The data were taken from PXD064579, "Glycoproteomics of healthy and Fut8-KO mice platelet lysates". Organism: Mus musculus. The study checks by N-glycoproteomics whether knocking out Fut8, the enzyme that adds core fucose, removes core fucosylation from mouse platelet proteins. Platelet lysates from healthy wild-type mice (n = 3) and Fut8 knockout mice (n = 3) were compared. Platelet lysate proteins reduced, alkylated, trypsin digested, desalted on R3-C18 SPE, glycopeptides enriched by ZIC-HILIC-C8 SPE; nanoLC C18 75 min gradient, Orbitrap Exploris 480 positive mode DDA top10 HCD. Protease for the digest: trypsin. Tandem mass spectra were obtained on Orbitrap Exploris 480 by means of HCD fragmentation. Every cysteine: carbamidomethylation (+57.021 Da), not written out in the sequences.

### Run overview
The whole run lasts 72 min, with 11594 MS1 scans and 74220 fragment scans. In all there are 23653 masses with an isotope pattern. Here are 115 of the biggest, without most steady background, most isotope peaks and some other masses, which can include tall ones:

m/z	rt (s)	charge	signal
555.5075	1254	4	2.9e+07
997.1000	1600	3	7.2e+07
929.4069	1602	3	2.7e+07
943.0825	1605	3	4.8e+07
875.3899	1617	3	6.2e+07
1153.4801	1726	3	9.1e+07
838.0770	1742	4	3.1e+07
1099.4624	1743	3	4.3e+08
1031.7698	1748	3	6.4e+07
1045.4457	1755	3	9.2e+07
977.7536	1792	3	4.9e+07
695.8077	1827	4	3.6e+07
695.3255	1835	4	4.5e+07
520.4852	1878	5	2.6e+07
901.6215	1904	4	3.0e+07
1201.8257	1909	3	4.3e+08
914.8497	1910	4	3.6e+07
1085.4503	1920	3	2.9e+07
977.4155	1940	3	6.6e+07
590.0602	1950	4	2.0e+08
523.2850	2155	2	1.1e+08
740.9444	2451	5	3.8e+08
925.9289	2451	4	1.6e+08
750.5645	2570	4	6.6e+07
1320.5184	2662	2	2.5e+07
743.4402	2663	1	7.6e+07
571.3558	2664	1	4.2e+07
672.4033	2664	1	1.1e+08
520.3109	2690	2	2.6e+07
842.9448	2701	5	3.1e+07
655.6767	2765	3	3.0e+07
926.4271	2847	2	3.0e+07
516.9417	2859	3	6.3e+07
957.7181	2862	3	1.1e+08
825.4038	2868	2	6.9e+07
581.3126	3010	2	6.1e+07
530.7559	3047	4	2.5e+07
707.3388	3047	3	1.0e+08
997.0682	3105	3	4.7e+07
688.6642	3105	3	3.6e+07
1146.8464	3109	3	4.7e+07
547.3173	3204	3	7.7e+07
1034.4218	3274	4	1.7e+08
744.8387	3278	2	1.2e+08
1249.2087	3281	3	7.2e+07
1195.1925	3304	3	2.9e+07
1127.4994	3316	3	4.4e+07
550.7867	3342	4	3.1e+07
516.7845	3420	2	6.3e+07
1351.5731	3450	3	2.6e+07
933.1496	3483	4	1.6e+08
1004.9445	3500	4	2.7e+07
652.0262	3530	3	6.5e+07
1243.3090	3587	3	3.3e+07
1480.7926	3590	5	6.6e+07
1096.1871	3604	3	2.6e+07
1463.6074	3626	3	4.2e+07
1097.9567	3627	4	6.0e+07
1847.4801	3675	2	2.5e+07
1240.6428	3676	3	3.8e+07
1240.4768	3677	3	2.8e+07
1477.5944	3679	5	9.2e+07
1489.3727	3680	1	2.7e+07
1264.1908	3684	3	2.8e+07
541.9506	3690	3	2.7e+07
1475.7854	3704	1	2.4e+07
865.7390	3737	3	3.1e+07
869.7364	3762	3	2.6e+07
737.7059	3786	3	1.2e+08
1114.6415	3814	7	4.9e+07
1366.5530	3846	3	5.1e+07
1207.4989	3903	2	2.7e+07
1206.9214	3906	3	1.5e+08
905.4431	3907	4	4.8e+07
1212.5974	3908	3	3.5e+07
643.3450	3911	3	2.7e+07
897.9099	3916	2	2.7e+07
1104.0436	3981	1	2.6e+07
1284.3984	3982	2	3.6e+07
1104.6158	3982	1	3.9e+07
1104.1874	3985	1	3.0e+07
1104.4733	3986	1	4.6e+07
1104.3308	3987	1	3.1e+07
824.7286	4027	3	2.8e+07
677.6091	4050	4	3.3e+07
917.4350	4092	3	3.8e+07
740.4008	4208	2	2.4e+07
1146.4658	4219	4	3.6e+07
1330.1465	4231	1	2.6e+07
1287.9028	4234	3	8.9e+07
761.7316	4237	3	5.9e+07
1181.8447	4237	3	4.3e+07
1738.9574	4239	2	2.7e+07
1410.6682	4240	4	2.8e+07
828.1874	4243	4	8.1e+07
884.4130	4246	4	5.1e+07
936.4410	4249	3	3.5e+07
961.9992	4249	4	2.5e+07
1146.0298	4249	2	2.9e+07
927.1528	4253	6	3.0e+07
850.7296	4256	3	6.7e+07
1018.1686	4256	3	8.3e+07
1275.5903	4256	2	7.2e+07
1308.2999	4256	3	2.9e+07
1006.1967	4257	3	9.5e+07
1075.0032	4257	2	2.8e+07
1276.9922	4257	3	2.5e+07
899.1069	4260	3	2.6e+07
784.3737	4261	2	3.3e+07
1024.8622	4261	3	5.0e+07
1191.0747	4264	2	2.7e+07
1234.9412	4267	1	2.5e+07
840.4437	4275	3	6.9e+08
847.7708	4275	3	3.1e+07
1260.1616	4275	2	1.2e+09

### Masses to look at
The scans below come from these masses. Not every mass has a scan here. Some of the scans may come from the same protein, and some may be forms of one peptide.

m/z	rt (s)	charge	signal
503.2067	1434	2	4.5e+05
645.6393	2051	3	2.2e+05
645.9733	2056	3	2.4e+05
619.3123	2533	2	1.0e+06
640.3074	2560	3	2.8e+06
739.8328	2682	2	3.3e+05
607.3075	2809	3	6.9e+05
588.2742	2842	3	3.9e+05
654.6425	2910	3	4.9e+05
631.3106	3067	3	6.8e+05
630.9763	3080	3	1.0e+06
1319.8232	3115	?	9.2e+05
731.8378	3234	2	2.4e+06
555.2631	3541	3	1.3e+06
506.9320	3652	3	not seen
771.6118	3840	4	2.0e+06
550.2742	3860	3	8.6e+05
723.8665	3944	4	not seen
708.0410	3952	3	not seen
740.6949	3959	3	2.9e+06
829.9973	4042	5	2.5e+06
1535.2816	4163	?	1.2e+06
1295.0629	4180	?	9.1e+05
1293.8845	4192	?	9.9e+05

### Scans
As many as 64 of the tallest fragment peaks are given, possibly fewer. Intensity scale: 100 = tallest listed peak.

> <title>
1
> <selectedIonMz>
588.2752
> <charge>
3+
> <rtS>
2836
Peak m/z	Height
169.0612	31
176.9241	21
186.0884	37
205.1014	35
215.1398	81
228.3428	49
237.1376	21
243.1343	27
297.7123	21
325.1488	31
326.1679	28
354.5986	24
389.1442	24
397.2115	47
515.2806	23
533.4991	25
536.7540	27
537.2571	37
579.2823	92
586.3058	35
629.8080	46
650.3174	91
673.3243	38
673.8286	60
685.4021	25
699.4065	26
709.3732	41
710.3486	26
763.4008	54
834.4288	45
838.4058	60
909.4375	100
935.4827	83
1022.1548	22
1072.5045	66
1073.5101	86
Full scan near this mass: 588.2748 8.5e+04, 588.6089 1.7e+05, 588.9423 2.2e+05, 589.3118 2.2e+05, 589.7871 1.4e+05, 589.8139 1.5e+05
Peptide call: ANTMSSVYAESFRGDK - fairly confident
Fragment ions:
m/z 169.0612: b2-NH3
m/z 186.0884: b2
m/z 536.7540: y9^2
m/z 629.8080: y11^2
m/z 673.3243: y12^2
m/z 673.8286: y12^2 M+1
m/z 709.3732: y6
m/z 838.4058: y7
m/z 909.4375: y8
m/z 1072.5045: y9
m/z 1073.5101: y9 M+1

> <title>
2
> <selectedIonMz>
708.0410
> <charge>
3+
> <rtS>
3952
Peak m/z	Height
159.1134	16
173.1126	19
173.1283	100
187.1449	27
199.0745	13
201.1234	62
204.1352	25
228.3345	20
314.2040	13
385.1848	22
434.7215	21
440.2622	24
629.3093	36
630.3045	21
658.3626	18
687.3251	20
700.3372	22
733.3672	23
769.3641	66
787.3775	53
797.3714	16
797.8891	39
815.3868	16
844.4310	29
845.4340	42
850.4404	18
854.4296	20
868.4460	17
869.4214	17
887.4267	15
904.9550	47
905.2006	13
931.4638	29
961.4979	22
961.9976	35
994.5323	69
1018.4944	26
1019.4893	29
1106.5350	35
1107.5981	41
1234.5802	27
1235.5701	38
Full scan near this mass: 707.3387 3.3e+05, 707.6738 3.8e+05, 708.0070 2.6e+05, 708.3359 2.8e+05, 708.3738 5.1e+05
Peptide call: SLLTLEDNELGSGNFGTVKK - fairly confident
Fragment ions:
m/z 173.1283: a2
m/z 201.1234: b2
m/z 314.2040: b3
m/z 733.3672: y14^2
m/z 797.8891: y15^2
m/z 845.4340: y16-H2O^2
m/z 854.4296: y16^2
m/z 868.4460: b8-H2O
m/z 869.4214: b8-NH3
m/z 904.9550: y17^2
m/z 961.4979: y18^2
m/z 961.9976: y18^2 M+1
m/z 994.5323: y10
Probable co-eluting peptide: HTFSGVASVESSSGEAFHVGK [z=3] - y2 204.1352, y4 440.2622, y6 658.3626, b7 700.3372, b8 787.3775, y8 844.4310, y9 931.4638, y10 1018.4944

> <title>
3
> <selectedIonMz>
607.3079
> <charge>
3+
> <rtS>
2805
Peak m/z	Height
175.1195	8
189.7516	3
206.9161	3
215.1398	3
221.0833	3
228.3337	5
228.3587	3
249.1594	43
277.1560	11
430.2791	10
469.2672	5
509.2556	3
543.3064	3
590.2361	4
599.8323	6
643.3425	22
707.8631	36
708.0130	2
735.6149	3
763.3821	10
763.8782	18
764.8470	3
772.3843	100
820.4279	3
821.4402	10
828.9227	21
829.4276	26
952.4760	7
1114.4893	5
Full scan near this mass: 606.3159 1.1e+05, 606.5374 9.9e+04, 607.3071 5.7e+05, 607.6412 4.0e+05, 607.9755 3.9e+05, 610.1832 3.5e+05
Peptide call: YLEESNFVHRDLAAR - confident
Fragment ions:
m/z 175.1195: y1
m/z 249.1594: a2
m/z 277.1560: b2
m/z 430.2791: y4
m/z 469.2672: y8^2
m/z 599.8323: y10^2
m/z 643.3425: y11^2
m/z 707.8631: y12^2
m/z 763.3821: y13-H2O^2
m/z 763.8782: y13-NH3^2
m/z 772.3843: y13^2
m/z 820.4279: y14-NH3^2
m/z 821.4402: y7-NH3
m/z 828.9227: y14^2
m/z 829.4276: y14^2 M+1

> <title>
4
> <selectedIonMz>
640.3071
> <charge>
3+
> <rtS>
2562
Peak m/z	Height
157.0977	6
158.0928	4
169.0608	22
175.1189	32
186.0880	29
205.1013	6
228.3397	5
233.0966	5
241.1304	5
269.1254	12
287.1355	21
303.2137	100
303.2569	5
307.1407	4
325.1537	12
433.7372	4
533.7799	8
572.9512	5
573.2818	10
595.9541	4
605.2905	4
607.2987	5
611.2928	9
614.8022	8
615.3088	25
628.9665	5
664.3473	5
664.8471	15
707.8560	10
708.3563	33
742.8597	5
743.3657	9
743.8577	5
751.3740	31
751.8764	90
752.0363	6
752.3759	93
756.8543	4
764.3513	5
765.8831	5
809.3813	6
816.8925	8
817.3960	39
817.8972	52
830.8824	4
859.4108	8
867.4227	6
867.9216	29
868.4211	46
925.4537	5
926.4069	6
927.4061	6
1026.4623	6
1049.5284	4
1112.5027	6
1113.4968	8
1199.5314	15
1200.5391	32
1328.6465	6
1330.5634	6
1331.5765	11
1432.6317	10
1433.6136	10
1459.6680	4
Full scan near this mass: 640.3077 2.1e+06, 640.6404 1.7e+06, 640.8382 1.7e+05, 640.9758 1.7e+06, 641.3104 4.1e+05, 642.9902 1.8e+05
Against scan 1, the neutral mass is about 156.10 Da heavier. Recurring here: scan 1's b2. Shifted by that mass, divided by the ion's charge: that scan's y9^2 to 614.8022 (y10^2 here), y11^2 to 707.8560 (y12^2 here), y12^2 to 751.3740 (y13^2 here).
Peptide call: ANTMSSVYAESFRGDKR - confident
Fragment ions:
m/z 158.0928: a2
m/z 169.0608: b2-NH3
m/z 175.1189: y1
m/z 186.0880: b2
m/z 269.1254: b3-H2O
m/z 287.1355: b3
m/z 303.2137: y2
m/z 614.8022: y10^2
m/z 664.3473: y11^2
m/z 707.8560: y12^2
m/z 742.8597: y13-NH3^2
m/z 751.3740: y13^2
m/z 816.8925: y14^2
m/z 867.4227: y15^2

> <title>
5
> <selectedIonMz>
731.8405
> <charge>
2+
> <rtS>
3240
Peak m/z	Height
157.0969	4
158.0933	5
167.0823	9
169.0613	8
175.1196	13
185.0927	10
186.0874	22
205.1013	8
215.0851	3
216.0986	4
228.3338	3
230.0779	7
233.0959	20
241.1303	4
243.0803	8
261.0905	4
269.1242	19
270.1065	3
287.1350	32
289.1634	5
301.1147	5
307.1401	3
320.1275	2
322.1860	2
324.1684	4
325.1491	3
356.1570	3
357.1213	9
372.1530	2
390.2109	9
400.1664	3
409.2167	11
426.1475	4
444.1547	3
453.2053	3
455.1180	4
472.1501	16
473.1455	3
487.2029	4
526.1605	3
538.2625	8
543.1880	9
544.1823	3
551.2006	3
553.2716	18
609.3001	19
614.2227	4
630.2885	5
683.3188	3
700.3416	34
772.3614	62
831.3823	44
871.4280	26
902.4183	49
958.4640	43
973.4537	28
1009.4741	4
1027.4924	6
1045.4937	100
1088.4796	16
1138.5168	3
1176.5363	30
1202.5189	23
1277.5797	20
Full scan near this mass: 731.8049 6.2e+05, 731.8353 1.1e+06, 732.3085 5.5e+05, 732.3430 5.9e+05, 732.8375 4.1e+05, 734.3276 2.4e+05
Against scan 1, the neutral mass is about 300.14 Da lighter. Shared peaks include that scan's b2. Moved by the same mass: scan 1's y7 to 538.2625 (y4 here), y8 to 609.3001 (y5 here), y9 to 772.3614 (y6 here).
Peptide call: ANTMSSVYAESFR - fairly confident
Fragment ions:
m/z 158.0933: a2
m/z 169.0613: b2-NH3
m/z 175.1196: y1
m/z 186.0874: b2
m/z 205.1013: TM-CO internal
m/z 215.0851: TM-H2O internal
m/z 216.0986: NT internal
m/z 233.0959: TM internal
m/z 269.1242: b3-H2O
m/z 270.1065: b3-NH3
m/z 287.1350: b3
m/z 320.1275: TMS internal
m/z 322.1860: y2
m/z 400.1664: b4-H2O
m/z 409.2167: y3
m/z 538.2625: y4
m/z 609.3001: y5
m/z 630.2885: y11-H2O^2
m/z 772.3614: y6
m/z 871.4280: y7
m/z 958.4640: y8
m/z 1027.4924: y9-H2O
m/z 1045.4937: y9
m/z 1176.5363: y10
m/z 1277.5797: y11
Probable co-eluting peptide: EMNDAAMFYTNR [z=2] - b2 261.0905, y2 289.1634, y3 390.2109, y4 553.2716, y5 700.3416, y6 831.3823, y7 902.4183, y8 973.4537, y9 1088.4796, y10 1202.5189

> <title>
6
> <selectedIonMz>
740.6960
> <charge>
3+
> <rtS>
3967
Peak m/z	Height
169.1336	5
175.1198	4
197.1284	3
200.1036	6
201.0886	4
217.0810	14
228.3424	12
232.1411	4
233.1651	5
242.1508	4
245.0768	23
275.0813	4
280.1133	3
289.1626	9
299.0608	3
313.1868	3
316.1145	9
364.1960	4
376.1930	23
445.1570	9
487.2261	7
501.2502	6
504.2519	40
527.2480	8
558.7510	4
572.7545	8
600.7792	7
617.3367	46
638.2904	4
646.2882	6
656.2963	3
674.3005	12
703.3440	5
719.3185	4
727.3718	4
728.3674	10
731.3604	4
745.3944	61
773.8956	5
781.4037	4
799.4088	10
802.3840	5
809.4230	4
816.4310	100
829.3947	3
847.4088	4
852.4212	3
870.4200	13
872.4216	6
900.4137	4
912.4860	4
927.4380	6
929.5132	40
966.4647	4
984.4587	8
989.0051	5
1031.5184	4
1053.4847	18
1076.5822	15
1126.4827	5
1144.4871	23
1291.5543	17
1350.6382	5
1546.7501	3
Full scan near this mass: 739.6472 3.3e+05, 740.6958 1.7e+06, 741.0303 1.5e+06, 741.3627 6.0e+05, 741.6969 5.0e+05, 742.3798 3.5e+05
Peptide call: DEAEKTPVGGCFLAQLQSGGR - confident
Fragment ions:
m/z 169.1336: PV-CO internal
m/z 175.1198: y1
m/z 197.1284: PV internal
m/z 200.1036: AQ internal
m/z 201.0886: EA internal
m/z 217.0810: a2
m/z 232.1411: y2
m/z 242.1508: QL internal
m/z 245.0768: b2
m/z 275.0813: GGC internal
m/z 289.1626: y3
m/z 313.1868: LAQ internal
m/z 316.1145: b3
m/z 364.1960: y7-H2O^2
m/z 376.1930: y4
m/z 445.1570: b4
m/z 487.2261: y5-NH3
m/z 504.2519: y5
m/z 572.7545: b11^2
m/z 617.3367: y6
m/z 646.2882: b12^2
m/z 656.2963: b6-H2O
m/z 674.3005: b6
m/z 727.3718: y7-H2O
m/z 728.3674: y7-NH3
m/z 745.3944: y7
m/z 773.8956: y15^2
m/z 799.4088: y8-NH3
m/z 802.3840: b15^2
m/z 816.4310: y8
m/z 852.4212: b8-H2O
m/z 870.4200: b8
m/z 912.4860: y9-NH3
m/z 927.4380: b9
m/z 929.5132: y9
m/z 966.4647: b18^2
m/z 984.4587: b10
m/z 1076.5822: y10
m/z 1126.4827: b11-H2O
m/z 1144.4871: b11
m/z 1291.5543: b12
m/z 1350.6382: y13

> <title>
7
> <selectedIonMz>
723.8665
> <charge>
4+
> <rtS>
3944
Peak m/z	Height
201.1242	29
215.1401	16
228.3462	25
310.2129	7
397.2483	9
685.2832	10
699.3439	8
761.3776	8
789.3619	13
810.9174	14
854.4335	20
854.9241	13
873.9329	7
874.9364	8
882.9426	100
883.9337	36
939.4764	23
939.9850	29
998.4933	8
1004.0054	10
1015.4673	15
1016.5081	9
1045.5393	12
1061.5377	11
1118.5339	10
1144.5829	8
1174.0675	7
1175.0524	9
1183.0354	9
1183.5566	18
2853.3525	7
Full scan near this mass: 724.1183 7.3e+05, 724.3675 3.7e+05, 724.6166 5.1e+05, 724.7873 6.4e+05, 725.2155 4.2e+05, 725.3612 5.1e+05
Peptide call: SLLTLEDNELGSGNFGTVKKGYYQMK - fairly confident
Fragment ions:
m/z 201.1242: b2
m/z 215.1401: LT internal
m/z 397.2483: b4-H2O
m/z 789.3619: y6
m/z 810.9174: y14^2
m/z 854.4335: y15^2
m/z 873.9329: y16-H2O^2
m/z 882.9426: y16^2
m/z 939.4764: y17^2
m/z 939.9850: y17^2 M+1
m/z 1004.0054: y18^2
m/z 1045.5393: y8
m/z 1118.5339: y20^2
m/z 1174.0675: y21-H2O^2

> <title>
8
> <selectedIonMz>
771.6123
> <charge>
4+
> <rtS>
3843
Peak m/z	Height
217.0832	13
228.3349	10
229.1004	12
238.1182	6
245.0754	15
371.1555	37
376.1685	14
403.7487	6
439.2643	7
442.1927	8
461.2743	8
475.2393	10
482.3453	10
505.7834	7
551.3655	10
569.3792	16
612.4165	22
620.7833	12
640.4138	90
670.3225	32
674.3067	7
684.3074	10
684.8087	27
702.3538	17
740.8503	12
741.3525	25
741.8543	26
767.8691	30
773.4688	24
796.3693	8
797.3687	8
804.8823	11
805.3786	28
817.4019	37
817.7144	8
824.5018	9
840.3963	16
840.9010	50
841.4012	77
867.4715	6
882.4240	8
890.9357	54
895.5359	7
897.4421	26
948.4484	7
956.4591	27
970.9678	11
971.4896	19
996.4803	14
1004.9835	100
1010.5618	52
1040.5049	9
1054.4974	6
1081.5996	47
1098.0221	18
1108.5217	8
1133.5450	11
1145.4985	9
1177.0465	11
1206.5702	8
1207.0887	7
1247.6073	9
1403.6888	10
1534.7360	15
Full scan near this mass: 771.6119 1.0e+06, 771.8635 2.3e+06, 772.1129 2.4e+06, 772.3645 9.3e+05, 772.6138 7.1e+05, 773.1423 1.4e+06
Peptide call: DEAEKTPVGGCFLAQLQSGGRAEYSPCR - tentative
Fragment ions:
m/z 217.0832: a2
m/z 245.0754: b2
m/z 674.3067: b6
m/z 684.3074: y12^2
m/z 740.8503: y13^2
m/z 796.3693: y14-NH3^2
m/z 804.8823: y14^2
m/z 840.3963: y15^2

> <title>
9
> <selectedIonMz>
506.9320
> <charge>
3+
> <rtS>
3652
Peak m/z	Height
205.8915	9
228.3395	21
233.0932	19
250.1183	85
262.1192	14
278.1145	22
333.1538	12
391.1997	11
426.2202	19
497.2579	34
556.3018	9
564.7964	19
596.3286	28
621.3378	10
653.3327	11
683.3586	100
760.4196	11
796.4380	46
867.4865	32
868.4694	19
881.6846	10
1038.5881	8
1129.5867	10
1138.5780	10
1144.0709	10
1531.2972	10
Peptide call: NYLGGFALSVAHNR - confident
Fragment ions:
m/z 250.1183: a2
m/z 262.1192: GGF internal
m/z 278.1145: b2
m/z 333.1538: GGFA internal
m/z 391.1997: b3
m/z 426.2202: y3
m/z 497.2579: y4
m/z 564.7964: y11^2
m/z 596.3286: y5
m/z 621.3378: y12^2
m/z 683.3586: y6
m/z 796.4380: y7
m/z 867.4865: y8

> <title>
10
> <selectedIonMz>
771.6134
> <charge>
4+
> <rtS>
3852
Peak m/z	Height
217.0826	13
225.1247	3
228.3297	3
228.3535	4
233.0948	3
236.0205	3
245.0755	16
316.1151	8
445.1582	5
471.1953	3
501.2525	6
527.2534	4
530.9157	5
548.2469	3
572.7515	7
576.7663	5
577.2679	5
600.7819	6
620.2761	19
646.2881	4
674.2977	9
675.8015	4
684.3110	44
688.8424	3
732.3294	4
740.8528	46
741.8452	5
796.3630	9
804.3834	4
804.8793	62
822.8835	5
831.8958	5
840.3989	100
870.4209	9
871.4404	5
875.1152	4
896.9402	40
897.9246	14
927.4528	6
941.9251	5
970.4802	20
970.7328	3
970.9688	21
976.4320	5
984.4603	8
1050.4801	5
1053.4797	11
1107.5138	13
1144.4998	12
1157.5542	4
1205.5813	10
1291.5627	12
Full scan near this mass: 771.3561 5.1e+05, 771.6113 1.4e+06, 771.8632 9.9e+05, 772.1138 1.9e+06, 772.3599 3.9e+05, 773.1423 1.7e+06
Compared with scan 6, this peptide measures about 863.36 Da heavier. Shared peaks include that scan's b6, b8, b9, b10, b11, b11^2, b12 and b12^2. Shifted by that mass, divided by the ion's charge: scan 6's y15^2 to 1205.5813 (y22^2 here).
Peptide call: DEAEKTPVGGCFLAQLQSGGRAEYSPCR - confident
Fragment ions:
m/z 217.0826: a2
m/z 245.0755: b2
m/z 316.1151: b3
m/z 445.1582: b4
m/z 548.2469: y9^2
m/z 572.7515: b11^2
m/z 576.7663: y10^2
m/z 577.2679: y10^2 M+1
m/z 620.2761: y11^2
m/z 646.2881: b12^2
m/z 674.2977: b6
m/z 675.8015: y12-NH3^2
m/z 684.3110: y12^2
m/z 732.3294: y13-NH3^2
m/z 740.8528: y13^2
m/z 796.3630: y14-NH3^2
m/z 804.8793: y14^2
m/z 831.8958: y15-NH3^2
m/z 840.3989: y15^2
m/z 870.4209: b8
m/z 896.9402: y16^2
m/z 927.4528: b9
m/z 970.4802: y17^2
m/z 984.4603: b10
m/z 1050.4801: y18^2
m/z 1107.5138: y20^2
m/z 1144.4998: b11
m/z 1205.5813: y22^2
m/z 1291.5627: b12

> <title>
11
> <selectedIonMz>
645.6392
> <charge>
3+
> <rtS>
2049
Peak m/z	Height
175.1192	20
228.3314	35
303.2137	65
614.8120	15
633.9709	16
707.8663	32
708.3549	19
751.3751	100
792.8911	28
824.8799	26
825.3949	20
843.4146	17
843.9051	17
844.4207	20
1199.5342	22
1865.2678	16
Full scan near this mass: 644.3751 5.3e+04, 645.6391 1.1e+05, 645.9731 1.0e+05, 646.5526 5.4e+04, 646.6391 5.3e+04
Against scan 4, the neutral mass is about 16.00 Da heavier. The peaks in common include that scan's y1, y2, y10^2, y12^2 and y13^2. Shifted by that mass, divided by the ion's charge: that scan's y14^2 to 824.8799.
Peptide call: ANTM(ox)SSVYAESFRGDKR - fairly confident
Fragment ions:
m/z 175.1192: y1
m/z 303.2137: y2
m/z 614.8120: y10^2
m/z 707.8663: y12^2
m/z 751.3751: y13^2
m/z 792.8911: y14-CH4SO^2
m/z 824.8799: y14^2

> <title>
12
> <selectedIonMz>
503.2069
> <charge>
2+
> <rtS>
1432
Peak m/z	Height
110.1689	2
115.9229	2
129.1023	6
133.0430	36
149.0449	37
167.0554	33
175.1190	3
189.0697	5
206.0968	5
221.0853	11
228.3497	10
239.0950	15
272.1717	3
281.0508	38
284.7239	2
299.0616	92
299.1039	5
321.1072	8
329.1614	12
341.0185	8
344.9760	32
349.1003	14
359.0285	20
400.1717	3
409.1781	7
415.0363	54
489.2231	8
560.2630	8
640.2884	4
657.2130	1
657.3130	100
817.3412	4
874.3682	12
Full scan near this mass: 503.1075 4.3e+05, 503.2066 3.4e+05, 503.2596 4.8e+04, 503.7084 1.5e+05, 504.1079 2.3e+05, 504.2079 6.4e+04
Peptide call: MGCPAGCPR - confident
Fragment ions:
m/z 133.0430: immonium C(cam)
m/z 175.1190: y1
m/z 189.0697: b2
m/z 272.1717: y2
m/z 321.1072: a3
m/z 329.1614: y6^2
m/z 349.1003: b3
m/z 409.1781: y7^2
m/z 489.2231: y4
m/z 560.2630: y5
m/z 640.2884: y6-NH3
m/z 657.3130: y6
m/z 817.3412: y7
m/z 874.3682: y8

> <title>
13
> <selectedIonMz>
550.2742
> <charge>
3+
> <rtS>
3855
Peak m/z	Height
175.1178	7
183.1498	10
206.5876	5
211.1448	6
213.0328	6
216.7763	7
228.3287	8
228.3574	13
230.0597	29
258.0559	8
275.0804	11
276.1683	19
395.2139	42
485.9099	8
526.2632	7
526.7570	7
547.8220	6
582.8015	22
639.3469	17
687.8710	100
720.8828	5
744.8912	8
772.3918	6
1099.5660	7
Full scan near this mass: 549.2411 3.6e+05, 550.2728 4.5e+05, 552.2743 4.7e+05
Peptide call: CNPLLFDLRDETR - confident
Fragment ions:
m/z 175.1178: y1
m/z 183.1498: PL-CO internal
m/z 211.1448: PL internal
m/z 258.0559: b2-NH3
m/z 275.0804: b2
m/z 276.1683: y2
m/z 395.2139: y6^2
m/z 526.2632: y8^2
m/z 582.8015: y9^2
m/z 639.3469: y10^2
m/z 687.8710: y11^2
m/z 744.8912: y12^2
m/z 772.3918: y6-NH3

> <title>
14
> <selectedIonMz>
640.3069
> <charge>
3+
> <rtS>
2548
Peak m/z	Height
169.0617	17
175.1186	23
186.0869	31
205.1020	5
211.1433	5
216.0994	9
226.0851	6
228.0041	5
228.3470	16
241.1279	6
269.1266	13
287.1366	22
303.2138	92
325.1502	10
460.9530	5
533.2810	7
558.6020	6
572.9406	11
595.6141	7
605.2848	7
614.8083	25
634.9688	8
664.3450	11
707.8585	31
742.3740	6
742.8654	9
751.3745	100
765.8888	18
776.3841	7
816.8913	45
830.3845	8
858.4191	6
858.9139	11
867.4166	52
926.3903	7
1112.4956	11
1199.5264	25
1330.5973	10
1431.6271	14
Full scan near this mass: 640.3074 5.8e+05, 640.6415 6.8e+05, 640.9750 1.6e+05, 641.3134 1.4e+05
The same precursor as scan 4 and at about the same time. Recurring here: that scan's y1, y2, y10^2, y11^2, y12^2, y13^2, y14^2 and y15^2.
Peptide call: ANTMSSVYAESFRGDKR - confident
Fragment ions:
m/z 169.0617: b2-NH3
m/z 175.1186: y1
m/z 186.0869: b2
m/z 216.0994: NT internal
m/z 269.1266: b3-H2O
m/z 287.1366: b3
m/z 303.2138: y2
m/z 533.2810: y9^2
m/z 614.8083: y10^2
m/z 664.3450: y11^2
m/z 707.8585: y12^2
m/z 742.3740: y13-H2O^2
m/z 742.8654: y13-NH3^2
m/z 751.3745: y13^2
m/z 816.8913: y14^2
m/z 858.4191: y15-H2O^2
m/z 858.9139: y15-NH3^2
m/z 867.4166: y15^2

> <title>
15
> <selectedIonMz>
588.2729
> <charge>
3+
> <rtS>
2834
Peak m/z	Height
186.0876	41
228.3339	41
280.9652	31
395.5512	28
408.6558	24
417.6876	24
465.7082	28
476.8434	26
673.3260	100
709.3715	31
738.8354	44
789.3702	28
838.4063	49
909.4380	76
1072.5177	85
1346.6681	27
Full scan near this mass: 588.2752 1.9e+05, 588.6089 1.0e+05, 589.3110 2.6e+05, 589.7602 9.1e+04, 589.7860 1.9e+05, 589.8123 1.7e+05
The same precursor as scan 1 and at about the same time. Recurring here: scan 1's b2, y6, y7, y8, y9 and y12^2.
Peptide call: ANTMSSVYAESFRGDK - fairly confident
Fragment ions:
m/z 186.0876: b2
m/z 673.3260: y12^2
m/z 709.3715: y6
m/z 738.8354: y13^2
m/z 789.3702: y14^2
m/z 838.4063: y7
m/z 909.4380: y8
m/z 1072.5177: y9

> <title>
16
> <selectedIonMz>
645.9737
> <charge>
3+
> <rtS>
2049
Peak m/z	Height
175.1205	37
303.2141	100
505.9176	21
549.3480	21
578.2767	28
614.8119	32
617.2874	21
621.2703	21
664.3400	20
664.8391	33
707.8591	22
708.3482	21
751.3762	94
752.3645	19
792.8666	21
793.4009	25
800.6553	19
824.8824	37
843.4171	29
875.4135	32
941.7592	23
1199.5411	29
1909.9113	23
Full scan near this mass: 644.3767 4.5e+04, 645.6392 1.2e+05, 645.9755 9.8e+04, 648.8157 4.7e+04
Peptide call: ANTM(ox)SSVYAESFRGDKR selected as M+1 - confident
Fragment ions:
m/z 175.1205: y1
m/z 303.2141: y2
m/z 614.8119: y10^2
m/z 664.3400: y11^2
m/z 664.8391: y11^2 M+1
m/z 707.8591: y12^2
m/z 751.3762: y13^2
m/z 824.8824: y14^2
m/z 843.4171: y15-CH4SO^2
m/z 875.4135: y15^2

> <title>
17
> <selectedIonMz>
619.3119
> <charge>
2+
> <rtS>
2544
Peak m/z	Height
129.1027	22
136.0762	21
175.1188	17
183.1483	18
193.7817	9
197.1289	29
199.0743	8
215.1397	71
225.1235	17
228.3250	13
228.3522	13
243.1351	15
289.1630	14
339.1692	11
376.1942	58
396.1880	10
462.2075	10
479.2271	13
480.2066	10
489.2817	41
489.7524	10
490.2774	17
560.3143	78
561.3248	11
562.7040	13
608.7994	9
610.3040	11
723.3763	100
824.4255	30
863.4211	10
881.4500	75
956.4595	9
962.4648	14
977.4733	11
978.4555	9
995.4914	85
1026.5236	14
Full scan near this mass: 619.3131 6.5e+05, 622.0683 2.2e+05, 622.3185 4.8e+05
Peptide call: ELNGTYAISGGR - confident
Fragment ions:
m/z 136.0762: immonium Y
m/z 175.1188: y1
m/z 215.1397: a2
m/z 225.1235: b2-H2O
m/z 243.1351: b2
m/z 289.1630: y3
m/z 339.1692: b3-H2O
m/z 376.1942: y4
m/z 396.1880: b4-H2O
m/z 489.2817: y5
m/z 560.3143: y6
m/z 610.3040: precursor-H2O^2
m/z 723.3763: y7
m/z 824.4255: y8
m/z 881.4500: y9
m/z 977.4733: y10-H2O
m/z 978.4555: y10-NH3
m/z 995.4914: y10

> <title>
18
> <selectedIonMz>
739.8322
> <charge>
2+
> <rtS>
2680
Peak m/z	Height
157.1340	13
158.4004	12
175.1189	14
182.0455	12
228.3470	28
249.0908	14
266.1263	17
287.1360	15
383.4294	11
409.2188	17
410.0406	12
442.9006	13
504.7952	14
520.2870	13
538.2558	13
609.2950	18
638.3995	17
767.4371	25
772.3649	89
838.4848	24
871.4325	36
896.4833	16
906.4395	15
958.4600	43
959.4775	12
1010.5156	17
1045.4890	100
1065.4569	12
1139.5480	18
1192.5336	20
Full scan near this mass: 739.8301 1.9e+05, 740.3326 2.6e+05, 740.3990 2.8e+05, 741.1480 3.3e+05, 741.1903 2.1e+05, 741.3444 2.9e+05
Relative to scan 5, this peptide measures about 15.98 Da heavier. Recurring here: that scan's y1, y3, y4, y5, y6, y7, y8 and y9. Moved by the same mass: scan 5's y10 to 1192.5336.
Peptide call: ANTM(ox)SSVYAESFR - confident
Fragment ions:
m/z 175.1189: y1
m/z 249.0908: TM(ox) internal
m/z 287.1360: b3
m/z 409.2188: y3
m/z 538.2558: y4
m/z 609.2950: y5
m/z 772.3649: y6
m/z 871.4325: y7
m/z 958.4600: y8
m/z 1045.4890: y9
m/z 1192.5336: y10

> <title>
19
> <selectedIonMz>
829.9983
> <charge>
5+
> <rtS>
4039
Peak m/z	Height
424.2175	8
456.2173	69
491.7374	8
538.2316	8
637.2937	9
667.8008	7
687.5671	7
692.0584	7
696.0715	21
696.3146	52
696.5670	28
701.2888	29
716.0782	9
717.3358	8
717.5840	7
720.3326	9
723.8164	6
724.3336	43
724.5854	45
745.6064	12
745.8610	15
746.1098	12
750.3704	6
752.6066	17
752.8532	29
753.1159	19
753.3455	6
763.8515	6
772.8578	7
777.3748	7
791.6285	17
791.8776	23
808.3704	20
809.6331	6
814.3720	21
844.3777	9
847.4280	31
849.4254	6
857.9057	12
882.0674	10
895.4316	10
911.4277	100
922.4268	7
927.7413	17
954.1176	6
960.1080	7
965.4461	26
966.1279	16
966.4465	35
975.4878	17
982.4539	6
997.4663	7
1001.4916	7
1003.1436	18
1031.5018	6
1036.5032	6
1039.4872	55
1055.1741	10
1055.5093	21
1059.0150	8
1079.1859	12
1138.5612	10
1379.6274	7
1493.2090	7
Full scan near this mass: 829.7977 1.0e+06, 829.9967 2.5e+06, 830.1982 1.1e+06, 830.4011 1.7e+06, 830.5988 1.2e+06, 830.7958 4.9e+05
Peptide call: LHGEQMASYFGHSVAVTDVNGDGRHDLLVGAPLYM(ox)ESR selected as M+1 - tentative or LHGEQMASYFGHSVAVTDVN(deam)GDGRHDLLVGAPLYM(ox)ESR - tentative
Fragment ions, taking the likeliest candidate:
m/z 424.2175: y7-CH4SO^2
m/z 456.2173: y7^2
m/z 491.7374: y8^2
m/z 538.2316: y4
m/z 637.2937: y5-CH4SO
m/z 696.3146: b6
m/z 701.2888: y5
m/z 763.8515: b14-H2O^2
m/z 772.8578: b14^2
m/z 777.3748: y21^3
m/z 808.3704: b15^2
m/z 814.3720: y6
m/z 847.4280: y7-CH4SO
m/z 857.9057: b16^2
m/z 911.4277: y7
m/z 927.7413: b26^3
m/z 965.4461: b27^3
m/z 975.4878: y27^3
m/z 982.4539: y8
m/z 1001.4916: y18^2
m/z 1003.1436: b28^3
m/z 1039.4872: y9
m/z 1055.1741: b30^3
m/z 1055.5093: b30^3 M+1
m/z 1138.5612: y10

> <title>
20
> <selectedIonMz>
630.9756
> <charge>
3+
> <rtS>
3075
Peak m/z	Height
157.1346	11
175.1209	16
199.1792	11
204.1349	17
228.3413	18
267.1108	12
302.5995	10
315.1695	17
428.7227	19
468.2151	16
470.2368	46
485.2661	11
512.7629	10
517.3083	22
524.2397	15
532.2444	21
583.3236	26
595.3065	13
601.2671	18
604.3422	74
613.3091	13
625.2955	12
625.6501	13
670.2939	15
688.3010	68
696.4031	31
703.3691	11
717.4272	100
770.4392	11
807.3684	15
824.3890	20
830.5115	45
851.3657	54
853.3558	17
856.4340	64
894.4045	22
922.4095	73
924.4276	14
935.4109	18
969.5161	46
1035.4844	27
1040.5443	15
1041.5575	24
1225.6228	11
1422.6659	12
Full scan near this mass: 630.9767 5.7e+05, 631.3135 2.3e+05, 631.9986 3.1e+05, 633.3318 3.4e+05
Peptide call: ARDNSGSYALCLLHEGK - confident
Fragment ions:
m/z 204.1349: y2
m/z 267.1108: HE internal
m/z 315.1695: y3-H2O
m/z 428.7227: y7^2
m/z 470.2368: y4
m/z 485.2661: y8^2
m/z 583.3236: y5
m/z 601.2671: b6
m/z 625.2955: precursor-NH3^3
m/z 670.2939: b7-H2O
m/z 688.3010: b7
m/z 696.4031: y6
m/z 851.3657: b8
m/z 856.4340: y7
m/z 894.4045: a9
m/z 922.4095: b9
m/z 969.5161: y8
m/z 1035.4844: b10
m/z 1040.5443: y9

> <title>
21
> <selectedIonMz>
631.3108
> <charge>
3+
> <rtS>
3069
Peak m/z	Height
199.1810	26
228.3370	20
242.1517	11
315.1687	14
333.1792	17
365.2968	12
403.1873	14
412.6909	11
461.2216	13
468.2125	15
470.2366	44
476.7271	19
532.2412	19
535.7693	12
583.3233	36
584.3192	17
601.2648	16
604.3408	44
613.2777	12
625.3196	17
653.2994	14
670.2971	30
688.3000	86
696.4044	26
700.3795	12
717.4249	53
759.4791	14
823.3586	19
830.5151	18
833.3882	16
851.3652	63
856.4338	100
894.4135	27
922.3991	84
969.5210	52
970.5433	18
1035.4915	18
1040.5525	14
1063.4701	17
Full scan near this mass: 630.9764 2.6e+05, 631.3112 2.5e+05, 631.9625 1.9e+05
Peptide call: ARDNSGSYALCLLHEGK selected as M+1 - confident
Fragment ions:
m/z 315.1687: y3-H2O
m/z 333.1792: y3
m/z 470.2366: y4
m/z 583.3233: y5
m/z 601.2648: b6
m/z 670.2971: b7-H2O
m/z 688.3000: b7
m/z 696.4044: y6
m/z 851.3652: b8
m/z 856.4338: y7
m/z 894.4135: a9
m/z 922.3991: b9
m/z 969.5210: y8
m/z 1035.4915: b10
m/z 1040.5525: y9

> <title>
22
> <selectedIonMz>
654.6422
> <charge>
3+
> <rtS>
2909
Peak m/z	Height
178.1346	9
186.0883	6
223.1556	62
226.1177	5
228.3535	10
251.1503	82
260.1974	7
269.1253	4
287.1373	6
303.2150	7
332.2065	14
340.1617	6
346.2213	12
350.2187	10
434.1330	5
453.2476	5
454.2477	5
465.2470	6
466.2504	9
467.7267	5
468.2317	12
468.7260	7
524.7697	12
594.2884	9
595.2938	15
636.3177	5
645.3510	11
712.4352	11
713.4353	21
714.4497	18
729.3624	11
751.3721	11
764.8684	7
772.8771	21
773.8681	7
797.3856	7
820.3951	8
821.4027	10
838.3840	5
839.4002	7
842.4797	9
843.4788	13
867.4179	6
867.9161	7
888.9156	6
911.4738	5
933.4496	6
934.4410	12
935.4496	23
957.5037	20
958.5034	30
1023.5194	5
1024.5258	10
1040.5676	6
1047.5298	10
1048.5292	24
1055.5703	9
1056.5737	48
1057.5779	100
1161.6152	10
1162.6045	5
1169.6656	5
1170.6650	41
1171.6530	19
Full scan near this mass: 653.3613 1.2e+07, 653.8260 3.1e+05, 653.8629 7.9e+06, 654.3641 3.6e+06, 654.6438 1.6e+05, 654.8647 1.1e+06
Peptide call: ANTMSSVYAESFRGDK(carb)R - doubtful
Fragment ions:
m/z 186.0883: b2
m/z 269.1253: b3-H2O
m/z 287.1373: b3
m/z 346.2213: y2
m/z 636.3177: y10^2
m/z 729.3624: y12^2
m/z 772.8771: y13^2
m/z 838.3840: y14^2
m/z 888.9156: y15^2

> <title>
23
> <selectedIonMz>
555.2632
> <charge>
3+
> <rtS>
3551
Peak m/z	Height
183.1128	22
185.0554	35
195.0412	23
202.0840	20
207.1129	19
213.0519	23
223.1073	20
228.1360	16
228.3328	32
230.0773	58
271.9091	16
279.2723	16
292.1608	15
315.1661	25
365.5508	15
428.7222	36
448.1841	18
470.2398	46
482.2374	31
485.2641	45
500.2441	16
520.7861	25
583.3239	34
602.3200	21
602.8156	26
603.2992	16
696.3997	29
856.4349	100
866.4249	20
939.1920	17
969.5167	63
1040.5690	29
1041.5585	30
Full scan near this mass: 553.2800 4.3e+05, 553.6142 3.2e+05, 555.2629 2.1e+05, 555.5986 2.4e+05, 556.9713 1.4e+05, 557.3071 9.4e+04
Relative to scan 20, this peptide measures about 227.14 Da lighter. Recurring here: that scan's y4, y5, y6, y7, y7^2, y8 and y8^2.
Peptide call: DNSGSYALCLLHEGK - confident
Fragment ions:
m/z 202.0840: a2
m/z 213.0519: b2-NH3
m/z 230.0773: b2
m/z 292.1608: y5^2
m/z 315.1661: y3-H2O
m/z 428.7222: y7^2
m/z 470.2398: y4
m/z 485.2641: y8^2
m/z 520.7861: y9^2
m/z 583.3239: y5
m/z 602.3200: y10^2
m/z 696.3997: y6
m/z 856.4349: y7
m/z 969.5167: y8
m/z 1040.5690: y9

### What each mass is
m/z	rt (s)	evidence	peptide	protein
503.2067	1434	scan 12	MGCPAGCPR	Syk
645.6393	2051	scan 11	ANTM(ox)SSVYAESFRGDKR	Itga2b
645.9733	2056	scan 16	ANTM(ox)SSVYAESFRGDKR selected as M+1	Itga2b
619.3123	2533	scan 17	ELNGTYAISGGR	Syk
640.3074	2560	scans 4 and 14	ANTMSSVYAESFRGDKR	Itga2b
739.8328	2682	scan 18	ANTM(ox)SSVYAESFR	Itga2b
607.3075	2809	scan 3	YLEESNFVHRDLAAR	Syk
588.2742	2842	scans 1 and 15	ANTMSSVYAESFRGDK	Itga2b
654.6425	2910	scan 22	ANTMSSVYAESFRGDK(carb)R (only a guess)	Itga2b, if the peptide is right
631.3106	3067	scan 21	ARDNSGSYALCLLHEGK selected as M+1	Syk
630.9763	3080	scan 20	ARDNSGSYALCLLHEGK	Syk
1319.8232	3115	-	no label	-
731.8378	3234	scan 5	ANTMSSVYAESFR	Itga2b
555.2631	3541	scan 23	DNSGSYALCLLHEGK	Syk
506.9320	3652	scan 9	NYLGGFALSVAHNR	Syk
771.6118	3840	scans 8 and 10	DEAEKTPVGGCFLAQLQSGGRAEYSPCR	Itga2b
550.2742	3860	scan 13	CNPLLFDLRDETR	Itga2b
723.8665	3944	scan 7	SLLTLEDNELGSGNFGTVKKGYYQMK	Syk
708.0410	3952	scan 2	SLLTLEDNELGSGNFGTVKK	Syk
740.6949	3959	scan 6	DEAEKTPVGGCFLAQLQSGGR	Itga2b
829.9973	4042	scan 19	LHGEQMASYFGHSVAVTDVNGDGRHDLLVGAPLYM(ox)ESR selected as M+1 (uncertain)	Itga2b
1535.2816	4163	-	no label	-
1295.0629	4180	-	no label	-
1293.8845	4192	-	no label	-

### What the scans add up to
- Scans 1, 4, 5, 6, 10, 11, 13, 14, 15, 16, 18 and 19: 7 peptides of Integrin alpha-IIb (Itga2b, Q9QUM0). These scans cover residues 96-108, 151-195 and 310-347 of its 1033 residues. Scans 8 and 22 may belong here too.
- Scans 2, 3, 7, 9, 12, 17, 20, 21 and 23: 8 peptides of Tyrosine-protein kinase SYK (Syk, P48025). These scans cover residues 45-58, 68-79, 195-211, 362-387, 478-492 and 585-593 of its 629 residues.